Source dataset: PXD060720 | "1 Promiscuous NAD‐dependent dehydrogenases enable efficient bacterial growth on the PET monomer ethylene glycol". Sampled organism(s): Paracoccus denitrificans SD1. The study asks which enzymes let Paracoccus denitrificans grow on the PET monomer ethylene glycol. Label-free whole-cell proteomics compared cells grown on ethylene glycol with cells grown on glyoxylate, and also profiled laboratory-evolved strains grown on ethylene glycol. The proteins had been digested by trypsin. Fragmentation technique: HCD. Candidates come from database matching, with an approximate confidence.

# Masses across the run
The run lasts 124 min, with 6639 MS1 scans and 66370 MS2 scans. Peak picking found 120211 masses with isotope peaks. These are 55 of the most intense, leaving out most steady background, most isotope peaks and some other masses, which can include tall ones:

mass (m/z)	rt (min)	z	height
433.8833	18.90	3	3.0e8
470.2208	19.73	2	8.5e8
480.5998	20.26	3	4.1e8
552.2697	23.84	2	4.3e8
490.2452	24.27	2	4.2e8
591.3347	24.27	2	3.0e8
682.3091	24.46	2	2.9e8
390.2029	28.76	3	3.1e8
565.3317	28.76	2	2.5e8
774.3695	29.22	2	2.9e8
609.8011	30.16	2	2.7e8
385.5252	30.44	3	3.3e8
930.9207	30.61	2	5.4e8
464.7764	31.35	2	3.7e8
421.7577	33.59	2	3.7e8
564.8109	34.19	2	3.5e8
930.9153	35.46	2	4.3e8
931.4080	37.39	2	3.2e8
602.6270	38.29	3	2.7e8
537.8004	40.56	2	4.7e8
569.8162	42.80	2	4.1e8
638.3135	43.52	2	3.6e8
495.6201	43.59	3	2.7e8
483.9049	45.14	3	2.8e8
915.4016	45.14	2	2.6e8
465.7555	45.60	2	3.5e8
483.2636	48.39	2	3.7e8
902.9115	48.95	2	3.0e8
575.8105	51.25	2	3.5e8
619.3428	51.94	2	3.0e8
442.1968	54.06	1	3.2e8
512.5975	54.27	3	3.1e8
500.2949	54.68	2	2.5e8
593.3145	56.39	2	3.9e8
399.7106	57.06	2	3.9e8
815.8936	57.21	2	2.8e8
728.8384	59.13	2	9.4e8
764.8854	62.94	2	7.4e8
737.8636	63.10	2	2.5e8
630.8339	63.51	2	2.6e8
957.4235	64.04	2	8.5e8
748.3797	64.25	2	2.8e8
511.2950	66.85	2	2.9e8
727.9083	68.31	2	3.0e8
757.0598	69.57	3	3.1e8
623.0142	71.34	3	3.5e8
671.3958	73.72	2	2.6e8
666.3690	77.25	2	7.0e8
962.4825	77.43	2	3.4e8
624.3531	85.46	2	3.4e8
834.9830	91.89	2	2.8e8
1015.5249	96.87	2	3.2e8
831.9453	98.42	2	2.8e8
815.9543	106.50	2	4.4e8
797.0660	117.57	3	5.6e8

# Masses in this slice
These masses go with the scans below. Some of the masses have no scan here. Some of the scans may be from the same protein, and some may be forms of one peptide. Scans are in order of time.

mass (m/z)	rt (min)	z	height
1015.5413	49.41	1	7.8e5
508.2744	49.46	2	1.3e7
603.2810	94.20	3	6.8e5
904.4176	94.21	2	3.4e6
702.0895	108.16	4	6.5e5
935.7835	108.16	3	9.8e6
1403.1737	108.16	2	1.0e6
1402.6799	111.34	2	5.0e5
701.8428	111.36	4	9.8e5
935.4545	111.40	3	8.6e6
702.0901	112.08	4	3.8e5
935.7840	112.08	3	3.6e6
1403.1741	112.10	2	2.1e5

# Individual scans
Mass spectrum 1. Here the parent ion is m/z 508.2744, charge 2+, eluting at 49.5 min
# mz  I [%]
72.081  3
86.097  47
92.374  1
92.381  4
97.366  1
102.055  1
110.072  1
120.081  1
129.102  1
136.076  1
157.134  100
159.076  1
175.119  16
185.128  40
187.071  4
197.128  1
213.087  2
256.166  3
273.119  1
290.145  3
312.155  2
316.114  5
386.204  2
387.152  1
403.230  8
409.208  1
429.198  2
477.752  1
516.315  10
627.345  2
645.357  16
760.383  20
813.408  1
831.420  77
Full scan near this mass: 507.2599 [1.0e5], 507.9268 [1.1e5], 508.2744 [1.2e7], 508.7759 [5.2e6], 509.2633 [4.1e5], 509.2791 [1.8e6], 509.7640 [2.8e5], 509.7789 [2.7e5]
Match: AIADEILDR
Certainty: 99%
Source protein: ATP synthase gamma chain (atpG, A1B8N9)
Marked peaks: 86.097 (immonium L/I) | 102.055 (immonium E) | 157.134 (a2) | 159.076 (internal AD-CO) | 175.119 (y1) | 185.128 (b2) | 187.071 (internal AD) | 256.166 (b3) | 273.119 (y2-NH3) | 290.145 (y2) | 316.114 (internal ADE) | 386.204 (y3-NH3) | 403.230 (y3) | 429.198 (internal IADE) | 516.315 (y4) | 627.345 (y5-H2O) | 645.357 (y5) | 760.383 (y6) | 813.408 (y7-H2O) | 831.420 (y7)

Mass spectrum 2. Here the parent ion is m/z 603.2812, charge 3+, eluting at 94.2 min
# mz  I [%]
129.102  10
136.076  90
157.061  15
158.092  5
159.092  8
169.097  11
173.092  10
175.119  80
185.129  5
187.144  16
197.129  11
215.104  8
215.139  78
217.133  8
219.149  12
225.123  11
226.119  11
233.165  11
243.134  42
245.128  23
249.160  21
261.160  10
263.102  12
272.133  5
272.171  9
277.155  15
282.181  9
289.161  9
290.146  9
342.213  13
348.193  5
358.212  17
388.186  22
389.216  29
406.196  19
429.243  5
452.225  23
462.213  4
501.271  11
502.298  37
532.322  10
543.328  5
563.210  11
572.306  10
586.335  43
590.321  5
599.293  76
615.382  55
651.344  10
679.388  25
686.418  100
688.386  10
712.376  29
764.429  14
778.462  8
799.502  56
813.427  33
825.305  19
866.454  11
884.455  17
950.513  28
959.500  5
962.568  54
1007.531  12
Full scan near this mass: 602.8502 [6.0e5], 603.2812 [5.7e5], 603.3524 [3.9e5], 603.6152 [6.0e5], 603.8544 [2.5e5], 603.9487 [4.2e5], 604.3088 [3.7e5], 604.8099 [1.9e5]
Match: FDNGEFDVATLFYNR
Certainty: 99%
Source protein: ATP synthase gamma chain (atpG, A1B8N9)
Marked peaks: 136.076 (immonium Y) | 158.092 (y1-NH3) | 175.119 (y1) | 263.102 (b2) | 272.133 (y2-NH3) | 289.161 (y2) | 452.225 (y3) | 563.210 (b5) | 599.293 (y4) | 712.376 (y5) | 813.427 (y6) | 825.305 (b7) | 866.454 (y7-H2O) | 884.455 (y7)
Another precursor seems to contribute: ELYLALLVDR (2+), giving 243.134 (b2) | 290.146 (y2) | 389.216 (y3) | 406.196 (b3) | 502.298 (y4) | 590.321 (b5) | 615.382 (y5) | 686.418 (y6) | 799.502 (y7) | 962.568 (y8)

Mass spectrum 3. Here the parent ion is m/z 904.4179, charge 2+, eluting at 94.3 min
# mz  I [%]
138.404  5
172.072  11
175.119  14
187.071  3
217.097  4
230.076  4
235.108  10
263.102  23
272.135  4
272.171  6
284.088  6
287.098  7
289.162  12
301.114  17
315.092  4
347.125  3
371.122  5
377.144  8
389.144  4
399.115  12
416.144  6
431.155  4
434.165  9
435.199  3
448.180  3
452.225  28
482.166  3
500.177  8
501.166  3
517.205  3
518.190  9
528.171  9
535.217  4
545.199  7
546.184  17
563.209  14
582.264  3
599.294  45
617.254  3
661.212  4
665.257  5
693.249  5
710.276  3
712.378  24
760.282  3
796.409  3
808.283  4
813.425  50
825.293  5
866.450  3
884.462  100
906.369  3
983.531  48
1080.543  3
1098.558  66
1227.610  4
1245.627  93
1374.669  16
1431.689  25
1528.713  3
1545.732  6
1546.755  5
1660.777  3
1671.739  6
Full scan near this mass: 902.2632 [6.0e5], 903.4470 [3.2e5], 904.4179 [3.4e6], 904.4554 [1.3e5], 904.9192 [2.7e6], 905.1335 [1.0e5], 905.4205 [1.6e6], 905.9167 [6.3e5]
Same neutral mass as scan 2, in a different charge state and at about the same time. Recurring here: that scan's b5, y1, y2, y3, y4, y5, y6 and y7.
Match: FDNGEFDVATLFYNR
Certainty: 99%
Source protein: ATP synthase gamma chain (atpG, A1B8N9)
Marked peaks: 172.072 (internal NG) | 175.119 (y1) | 187.071 (internal GE) | 230.076 (internal DN) | 235.108 (a2) | 263.102 (b2) | 272.135 (y2-NH3) | 287.098 (internal DNG) | 289.162 (y2) | 301.114 (internal NGE) | 377.144 (b3) | 416.144 (internal DNGE) | 434.165 (b4) | 435.199 (y3-NH3) | 448.180 (internal NGEF) | 452.225 (y3) | 535.217 (a5) | 545.199 (b5-H2O) | 546.184 (b5-NH3) | 563.209 (b5) | 582.264 (y4-NH3) | 599.294 (y4) | 693.249 (b6-NH3) | 710.276 (b6) | 712.378 (y5) | 808.283 (b7-NH3) | 813.425 (y6) | 866.450 (y7-H2O) | 884.462 (y7) | 906.369 (b8-H2O) | 983.531 (y8) | 1080.543 (y9-H2O) | 1098.558 (y9) | 1227.610 (y10-H2O) | 1245.627 (y10) | 1374.669 (y11) | 1431.689 (y12) | 1528.713 (y13-NH3) | 1545.732 (y13)

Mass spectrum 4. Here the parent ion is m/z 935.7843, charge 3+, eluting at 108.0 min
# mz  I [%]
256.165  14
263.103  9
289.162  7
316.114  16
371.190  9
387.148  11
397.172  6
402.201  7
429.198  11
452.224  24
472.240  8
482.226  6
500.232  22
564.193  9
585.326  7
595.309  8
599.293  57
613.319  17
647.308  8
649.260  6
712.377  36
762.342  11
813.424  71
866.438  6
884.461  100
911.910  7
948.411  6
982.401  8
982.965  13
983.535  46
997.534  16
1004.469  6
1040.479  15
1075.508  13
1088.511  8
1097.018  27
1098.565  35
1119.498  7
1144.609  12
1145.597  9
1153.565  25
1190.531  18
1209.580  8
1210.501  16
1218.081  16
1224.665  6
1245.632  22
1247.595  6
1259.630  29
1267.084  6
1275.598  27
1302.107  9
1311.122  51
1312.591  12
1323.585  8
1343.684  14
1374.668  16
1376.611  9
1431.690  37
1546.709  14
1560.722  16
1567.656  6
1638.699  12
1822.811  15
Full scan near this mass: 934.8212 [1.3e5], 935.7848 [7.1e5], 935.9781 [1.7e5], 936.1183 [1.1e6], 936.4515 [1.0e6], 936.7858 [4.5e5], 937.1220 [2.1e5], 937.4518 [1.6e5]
Compared with scan 2, the neutral mass is about 997.51 Da heavier. The peaks in common include scan 2's y2, y3, y4, y5, y6 and y7. Moved by the same mass: scan 2's b5 to 1560.722 (b14 here), b7 to 1822.811 (b16 here).
Match: AIADEILDRFDN[Deamidated]GEFDVATLFYNR
Certainty: 98%
Source protein: ATP synthase gamma chain (atpG, A1B8N9)
Marked peaks: 256.165 (b3) | 263.103 (internal FD) | 289.162 (y2) | 316.114 (internal ADE) | 371.190 (b4) | 429.198 (internal IADE) | 452.224 (y3) | 472.240 (a5) | 482.226 (b5-H2O) | 500.232 (b5) | 585.326 (a6) | 595.309 (b6-H2O) | 599.293 (y4) | 613.319 (b6) | 712.377 (y5) | 813.424 (y6) | 866.438 (y7-H2O) | 884.461 (y7) | 911.910 (b16^2) | 982.965 (y16^2) | 983.535 (y8) | 997.534 (b9) | 1040.479 (y17^2) | 1088.511 (y18-NH3^2) | 1097.018 (y18^2) | 1098.565 (y9) | 1144.609 (b10) | 1153.565 (y19^2) | 1209.580 (y20-NH3^2) | 1218.081 (y20^2) | 1245.632 (y10) | 1259.630 (b11) | 1267.084 (y21-NH3^2) | 1275.598 (y21^2) | 1302.107 (y22-H2O^2) | 1311.122 (y22^2) | 1374.668 (b12) | 1431.690 (b13) | 1546.709 (y13) | 1560.722 (b14) | 1822.811 (b16)

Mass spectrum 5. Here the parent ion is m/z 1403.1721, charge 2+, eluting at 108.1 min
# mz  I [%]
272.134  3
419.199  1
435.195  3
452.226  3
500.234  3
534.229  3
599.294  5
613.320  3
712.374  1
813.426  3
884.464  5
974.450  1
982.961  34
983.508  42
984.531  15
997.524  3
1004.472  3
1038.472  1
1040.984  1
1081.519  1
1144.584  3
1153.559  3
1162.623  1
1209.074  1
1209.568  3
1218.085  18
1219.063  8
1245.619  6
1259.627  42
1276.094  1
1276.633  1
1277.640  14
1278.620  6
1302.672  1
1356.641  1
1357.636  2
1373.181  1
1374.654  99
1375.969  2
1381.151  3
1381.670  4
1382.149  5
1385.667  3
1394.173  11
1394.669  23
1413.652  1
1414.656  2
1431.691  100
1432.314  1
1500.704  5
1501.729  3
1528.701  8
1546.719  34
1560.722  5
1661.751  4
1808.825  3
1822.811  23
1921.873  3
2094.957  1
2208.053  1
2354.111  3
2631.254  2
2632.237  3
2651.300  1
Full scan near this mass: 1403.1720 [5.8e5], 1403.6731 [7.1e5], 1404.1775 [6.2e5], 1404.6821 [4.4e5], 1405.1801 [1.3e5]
Same neutral mass as scan 4, in a different charge state and at about the same time. Recurring here: that scan's y5, y6, y7, y10, y13, y16^2, y19^2 and y20^2.
Match: AIADEILDRFDN[Deamidated]GEFDVATLFYNR
Certainty: 99%
Source protein: ATP synthase gamma chain (atpG, A1B8N9)
Marked peaks: 272.134 (y2-NH3) | 435.195 (y3-NH3) | 452.226 (y3) | 500.234 (b5) | 534.229 (internal DRFD) | 599.294 (y4) | 613.320 (b6) | 712.374 (y5) | 813.426 (y6) | 884.464 (y7) | 974.450 (y16-NH3^2) | 982.961 (y16^2) | 997.524 (b9) | 1038.472 (b19-H2O^2) | 1081.519 (y9-NH3) | 1144.584 (b10) | 1153.559 (y19^2) | 1209.074 (y20-H2O^2) | 1209.568 (y20-NH3^2) | 1218.085 (y20^2) | 1245.619 (y10) | 1259.627 (b11) | 1356.641 (b12-H2O) | 1357.636 (b12-NH3) | 1374.654 (b12) | 1394.173 (parent-H2O^2) | 1394.669 (parent-NH3^2) | 1413.652 (b13-H2O) | 1414.656 (b13-NH3) | 1431.691 (b13) | 1528.701 (y13-H2O) | 1546.719 (y13) | 1560.722 (b14) | 1661.751 (y14) | 1808.825 (y15) | 1822.811 (b16) | 1921.873 (b17) | 2354.111 (b21) | 2631.254 (b23) | 2632.237 (b23 iso1)

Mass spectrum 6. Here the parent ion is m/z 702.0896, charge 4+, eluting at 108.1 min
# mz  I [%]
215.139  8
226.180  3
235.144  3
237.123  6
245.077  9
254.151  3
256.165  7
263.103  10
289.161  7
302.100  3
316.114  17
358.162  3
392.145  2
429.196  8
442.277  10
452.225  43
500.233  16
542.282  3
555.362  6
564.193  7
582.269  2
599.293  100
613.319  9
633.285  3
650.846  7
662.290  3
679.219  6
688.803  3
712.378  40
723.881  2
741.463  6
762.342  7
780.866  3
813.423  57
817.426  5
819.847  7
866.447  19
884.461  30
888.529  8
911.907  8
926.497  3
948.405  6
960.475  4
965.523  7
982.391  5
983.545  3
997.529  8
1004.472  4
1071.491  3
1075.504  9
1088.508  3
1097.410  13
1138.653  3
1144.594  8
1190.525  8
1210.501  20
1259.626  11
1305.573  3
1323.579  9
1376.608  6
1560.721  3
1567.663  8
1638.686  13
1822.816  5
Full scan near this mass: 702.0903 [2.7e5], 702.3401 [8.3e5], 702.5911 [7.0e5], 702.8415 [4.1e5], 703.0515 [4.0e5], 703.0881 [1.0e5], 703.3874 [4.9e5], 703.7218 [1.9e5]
Match: AIADEILDRFDN[Deamidated]GEFDVATLFYNR
Certainty: 40%
Source protein: ATP synthase gamma chain (atpG, A1B8N9), if the peptide is right
Marked peaks: 215.139 (internal TL) | 245.077 (internal DE) | 256.165 (b3) | 263.103 (internal FD) | 289.161 (y2) | 302.100 (internal N[Deamidated]GE) | 316.114 (internal ADE) | 358.162 (internal DEI) | 392.145 (internal EFD) | 429.196 (internal IADE) | 452.225 (y3) | 500.233 (b5) | 582.269 (y4-NH3) | 599.293 (y4) | 613.319 (b6) | 712.378 (y5) | 780.866 (b14^2) | 813.423 (y6) | 866.447 (y7-H2O) | 884.461 (y7) | 911.907 (b16^2) | 965.523 (y8-H2O) | 997.529 (b9) | 1088.508 (y18-NH3^2) | 1144.594 (b10) | 1259.626 (b11) | 1560.721 (b14) | 1822.816 (b16)

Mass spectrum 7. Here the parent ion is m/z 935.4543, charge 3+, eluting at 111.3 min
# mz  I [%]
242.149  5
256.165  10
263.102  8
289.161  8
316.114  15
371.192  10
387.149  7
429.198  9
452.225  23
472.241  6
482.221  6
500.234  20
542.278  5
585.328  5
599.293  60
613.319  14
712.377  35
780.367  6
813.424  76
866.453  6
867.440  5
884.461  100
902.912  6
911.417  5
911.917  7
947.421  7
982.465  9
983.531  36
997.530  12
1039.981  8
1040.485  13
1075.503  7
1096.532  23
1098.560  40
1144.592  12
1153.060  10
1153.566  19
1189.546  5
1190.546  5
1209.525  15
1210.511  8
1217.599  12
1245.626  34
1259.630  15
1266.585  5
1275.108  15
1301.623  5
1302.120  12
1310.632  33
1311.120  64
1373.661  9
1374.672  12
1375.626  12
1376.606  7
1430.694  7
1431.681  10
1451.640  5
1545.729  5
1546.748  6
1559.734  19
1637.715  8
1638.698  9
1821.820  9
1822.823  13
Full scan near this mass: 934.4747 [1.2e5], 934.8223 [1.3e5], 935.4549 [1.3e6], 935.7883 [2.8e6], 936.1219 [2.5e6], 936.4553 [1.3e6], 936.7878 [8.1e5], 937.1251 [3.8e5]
Compared with scan 5, this peptide measures about 0.99 Da lighter. Shared peaks include that scan's b10, b11, y3, y4, y5, y6, y7 and y10. Shifted by that mass: that scan's b12 to 1373.661, b13 to 1430.694, b14 to 1559.734, b16 to 1821.820, y13 to 1545.729.
Match: AIADEILDRFDNGEFDVATLFYNR
Certainty: 99%
Source protein: ATP synthase gamma chain (atpG, A1B8N9)
Marked peaks: 256.165 (b3) | 263.102 (internal FD) | 289.161 (y2) | 316.114 (internal ADE) | 371.192 (b4) | 429.198 (internal IADE) | 452.225 (y3) | 472.241 (a5) | 482.221 (b5-H2O) | 500.234 (b5) | 599.293 (y4) | 613.319 (b6) | 712.377 (y5) | 780.367 (b14^2) | 813.424 (y6) | 866.453 (y7-H2O) | 867.440 (y7-NH3) | 884.461 (y7) | 902.912 (b16-NH3^2) | 911.417 (b16^2) | 911.917 (b16^2 iso1) | 982.465 (y16^2) | 983.531 (y8) | 997.530 (b9) | 1039.981 (y17^2) | 1040.485 (y17^2 iso1) | 1096.532 (y18^2) | 1098.560 (y9) | 1144.592 (b10) | 1153.060 (y19^2) | 1153.566 (y19^2 iso1) | 1217.599 (y20^2) | 1245.626 (y10) | 1259.630 (b11) | 1266.585 (y21-NH3^2) | 1275.108 (y21^2) | 1301.623 (y22-H2O^2) | 1302.120 (y22-H2O^2 iso1) | 1310.632 (y22^2) | 1373.661 (b12) | 1374.672 (y11) | 1430.694 (b13) | 1431.681 (y12) | 1545.729 (y13) | 1559.734 (b14) | 1821.820 (b16) | 1822.823 (b16 iso1)

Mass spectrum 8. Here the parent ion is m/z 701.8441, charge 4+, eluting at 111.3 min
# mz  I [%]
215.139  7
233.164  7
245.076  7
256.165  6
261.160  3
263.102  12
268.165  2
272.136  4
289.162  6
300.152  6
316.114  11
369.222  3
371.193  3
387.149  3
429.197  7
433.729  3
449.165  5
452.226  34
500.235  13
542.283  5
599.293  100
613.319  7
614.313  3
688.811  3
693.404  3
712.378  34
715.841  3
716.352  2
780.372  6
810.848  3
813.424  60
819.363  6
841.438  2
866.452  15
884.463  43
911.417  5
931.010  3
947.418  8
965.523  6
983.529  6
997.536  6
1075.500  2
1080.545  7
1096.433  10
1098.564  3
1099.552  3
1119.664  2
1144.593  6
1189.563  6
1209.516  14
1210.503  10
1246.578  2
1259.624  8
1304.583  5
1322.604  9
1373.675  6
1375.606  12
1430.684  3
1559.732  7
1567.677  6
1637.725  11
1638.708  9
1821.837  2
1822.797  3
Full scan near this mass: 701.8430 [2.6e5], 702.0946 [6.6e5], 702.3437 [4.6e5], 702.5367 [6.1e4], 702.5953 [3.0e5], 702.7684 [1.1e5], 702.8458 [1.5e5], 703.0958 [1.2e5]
The same neutral mass as scan 7, at another charge and at about the same time. The peaks in common include that scan's y2, y3, y4, y5, y6, y7, y8 and y9.
Match: AIADEILDRFDNGEFDVATLFYNR
Certainty: 99%
Source protein: ATP synthase gamma chain (atpG, A1B8N9)
Marked peaks: 215.139 (internal TL) | 233.164 (internal LF-CO) | 245.076 (internal DE) | 256.165 (b3) | 261.160 (internal LF) | 263.102 (internal FD) | 272.136 (y2-NH3) | 289.162 (y2) | 300.152 (y4^2) | 316.114 (internal ADE) | 371.193 (b4) | 429.197 (internal IADE) | 433.729 (y7-H2O^2) | 449.165 (internal GEFD) | 452.226 (y3) | 500.235 (b5) | 599.293 (y4) | 613.319 (b6) | 614.313 (y10-H2O^2) | 712.378 (y5) | 716.352 (y12^2) | 780.372 (b14^2) | 813.424 (y6) | 841.438 (b8) | 866.452 (y7-H2O) | 884.463 (y7) | 911.417 (b16^2) | 965.523 (y8-H2O) | 983.529 (y8) | 997.536 (b9) | 1080.545 (y9-H2O) | 1098.564 (y9) | 1144.593 (b10) | 1259.624 (b11) | 1373.675 (b12) | 1430.684 (b13) | 1559.732 (b14) | 1821.837 (b16)

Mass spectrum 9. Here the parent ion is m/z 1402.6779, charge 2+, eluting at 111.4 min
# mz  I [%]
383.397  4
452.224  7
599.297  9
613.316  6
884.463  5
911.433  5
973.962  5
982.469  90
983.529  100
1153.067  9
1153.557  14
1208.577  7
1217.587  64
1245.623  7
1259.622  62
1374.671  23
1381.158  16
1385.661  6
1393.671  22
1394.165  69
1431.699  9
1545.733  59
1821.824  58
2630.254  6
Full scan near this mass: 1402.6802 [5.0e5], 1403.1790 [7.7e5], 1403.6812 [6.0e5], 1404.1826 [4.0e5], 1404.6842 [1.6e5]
The same neutral mass as scan 7, in a different charge state and at about the same time. Recurring here: that scan's y8, y10, y11, y12, y13, y16^2, y19^2 and y20^2.
Match: AIADEILDRFDNGEFDVATLFYNR
Certainty: 99%
Source protein: ATP synthase gamma chain (atpG, A1B8N9)
Marked peaks: 452.224 (y3) | 599.297 (y4) | 613.316 (b6) | 884.463 (y7) | 911.433 (b16^2) | 973.962 (y16-NH3^2) | 982.469 (y16^2) | 983.529 (y8) | 1153.067 (y19^2) | 1208.577 (y20-H2O^2) | 1217.587 (y20^2) | 1245.623 (y10) | 1259.622 (b11) | 1374.671 (y11) | 1393.671 (parent-H2O^2) | 1394.165 (parent-NH3^2) | 1431.699 (y12) | 1545.733 (y13) | 1821.824 (b16) | 2630.254 (b23)

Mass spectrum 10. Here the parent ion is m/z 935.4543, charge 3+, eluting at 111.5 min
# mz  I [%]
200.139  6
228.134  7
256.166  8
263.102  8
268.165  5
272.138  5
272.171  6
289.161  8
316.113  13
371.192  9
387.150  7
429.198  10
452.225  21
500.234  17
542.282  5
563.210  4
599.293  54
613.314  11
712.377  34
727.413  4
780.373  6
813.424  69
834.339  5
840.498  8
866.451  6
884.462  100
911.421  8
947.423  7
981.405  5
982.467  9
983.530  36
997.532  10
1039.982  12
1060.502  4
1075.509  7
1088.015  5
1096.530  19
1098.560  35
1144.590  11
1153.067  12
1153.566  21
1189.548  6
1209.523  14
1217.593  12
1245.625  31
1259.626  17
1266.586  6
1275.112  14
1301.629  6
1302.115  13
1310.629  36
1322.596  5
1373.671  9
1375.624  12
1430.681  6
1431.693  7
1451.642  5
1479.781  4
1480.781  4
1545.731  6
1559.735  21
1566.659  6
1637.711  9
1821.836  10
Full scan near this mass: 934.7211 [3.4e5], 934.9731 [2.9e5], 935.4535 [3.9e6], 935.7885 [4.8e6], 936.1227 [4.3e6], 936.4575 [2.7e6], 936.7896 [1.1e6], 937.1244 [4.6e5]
Same precursor as scan 7 and at about the same time. Recurring here: that scan's y13, y16^2, y17^2, y18^2, y19^2, y20^2, y21^2 and y22^2.
Match: AIADEILDRFDNGEFDVATLFYNR
Certainty: 99%
Source protein: ATP synthase gamma chain (atpG, A1B8N9)
Marked peaks: 256.166 (b3) | 263.102 (internal FD) | 272.138 (y2-NH3) | 289.161 (y2) | 316.113 (internal ADE) | 371.192 (b4) | 429.198 (internal IADE) | 452.225 (y3) | 500.234 (b5) | 599.293 (y4) | 613.314 (b6) | 712.377 (y5) | 780.373 (b14^2) | 813.424 (y6) | 866.451 (y7-H2O) | 884.462 (y7) | 911.421 (b16^2) | 982.467 (y16^2) | 983.530 (y8) | 997.532 (b9) | 1039.982 (y17^2) | 1088.015 (y18-NH3^2) | 1096.530 (y18^2) | 1098.560 (y9) | 1144.590 (b10) | 1153.067 (y19^2) | 1153.566 (y19^2 iso1) | 1217.593 (y20^2) | 1245.625 (y10) | 1259.626 (b11) | 1266.586 (y21-NH3^2) | 1275.112 (y21^2) | 1302.115 (y22-NH3^2) | 1310.629 (y22^2) | 1373.671 (b12) | 1430.681 (b13) | 1431.693 (y12) | 1545.731 (y13) | 1559.735 (b14) | 1821.836 (b16)

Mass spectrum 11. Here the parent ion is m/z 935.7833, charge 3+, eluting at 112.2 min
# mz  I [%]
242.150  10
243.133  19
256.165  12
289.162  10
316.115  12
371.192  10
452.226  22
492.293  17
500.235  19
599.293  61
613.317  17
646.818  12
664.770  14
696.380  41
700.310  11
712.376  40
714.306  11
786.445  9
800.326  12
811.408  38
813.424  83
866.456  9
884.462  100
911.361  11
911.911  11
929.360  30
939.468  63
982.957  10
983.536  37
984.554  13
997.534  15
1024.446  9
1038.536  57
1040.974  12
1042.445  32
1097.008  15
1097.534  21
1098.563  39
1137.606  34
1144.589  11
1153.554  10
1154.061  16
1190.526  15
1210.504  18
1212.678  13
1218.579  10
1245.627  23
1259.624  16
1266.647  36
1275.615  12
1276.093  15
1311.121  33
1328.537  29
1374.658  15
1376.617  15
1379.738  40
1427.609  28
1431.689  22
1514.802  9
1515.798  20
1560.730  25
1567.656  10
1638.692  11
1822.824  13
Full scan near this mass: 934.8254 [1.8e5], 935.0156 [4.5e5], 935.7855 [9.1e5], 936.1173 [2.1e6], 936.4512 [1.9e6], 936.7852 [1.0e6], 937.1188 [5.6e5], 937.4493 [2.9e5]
The same neutral mass as scan 5, at another charge, but 4 min later. Shared peaks include that scan's y3, y4, y5, y6, y7, y10, y16^2 and y19^2.
Match: AIADEILDRFDN[Deamidated]GEFDVATLFYNR
Certainty: 98%
Source protein: ATP synthase gamma chain (atpG, A1B8N9)
Marked peaks: 243.133 (internal EI) | 256.165 (b3) | 289.162 (y2) | 316.115 (internal ADE) | 371.192 (b4) | 452.226 (y3) | 500.235 (b5) | 599.293 (y4) | 613.317 (b6) | 712.376 (y5) | 813.424 (y6) | 866.456 (y7-H2O) | 884.462 (y7) | 911.911 (b16^2) | 982.957 (y16^2) | 983.536 (y8) | 997.534 (b9) | 1097.008 (y18^2) | 1098.563 (y9) | 1144.589 (b10) | 1153.554 (y19^2) | 1154.061 (y19^2 iso1) | 1245.627 (y10) | 1259.624 (b11) | 1275.615 (y21^2) | 1311.121 (y22^2) | 1374.658 (b12) | 1431.689 (b13) | 1560.730 (b14) | 1822.824 (b16)

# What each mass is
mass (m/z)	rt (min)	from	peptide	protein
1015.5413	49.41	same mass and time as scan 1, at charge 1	AIADEILDR	atpG
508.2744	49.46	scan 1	AIADEILDR	atpG
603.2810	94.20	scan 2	FDNGEFDVATLFYNR	atpG
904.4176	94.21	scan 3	FDNGEFDVATLFYNR	atpG
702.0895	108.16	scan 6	AIADEILDRFDN[Deamidated]GEFDVATLFYNR (only a guess)	atpG, if the peptide is right
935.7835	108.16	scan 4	AIADEILDRFDN[Deamidated]GEFDVATLFYNR	atpG
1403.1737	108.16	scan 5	AIADEILDRFDN[Deamidated]GEFDVATLFYNR	atpG
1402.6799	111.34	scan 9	AIADEILDRFDNGEFDVATLFYNR	atpG
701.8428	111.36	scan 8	AIADEILDRFDNGEFDVATLFYNR	atpG
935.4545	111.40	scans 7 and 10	AIADEILDRFDNGEFDVATLFYNR	atpG
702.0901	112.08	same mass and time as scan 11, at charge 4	AIADEILDRFDN[Deamidated]GEFDVATLFYNR	atpG
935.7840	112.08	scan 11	AIADEILDRFDN[Deamidated]GEFDVATLFYNR	atpG
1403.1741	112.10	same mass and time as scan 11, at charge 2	AIADEILDRFDN[Deamidated]GEFDVATLFYNR	atpG

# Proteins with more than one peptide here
- Scans 1, 2, 3, 4, 5, 7, 8, 9, 10 and 11: 3 peptides of ATP synthase gamma chain (atpG, A1B8N9). These scans cover residues 156-179 of its 290 residues. Scan 6 may belong here too.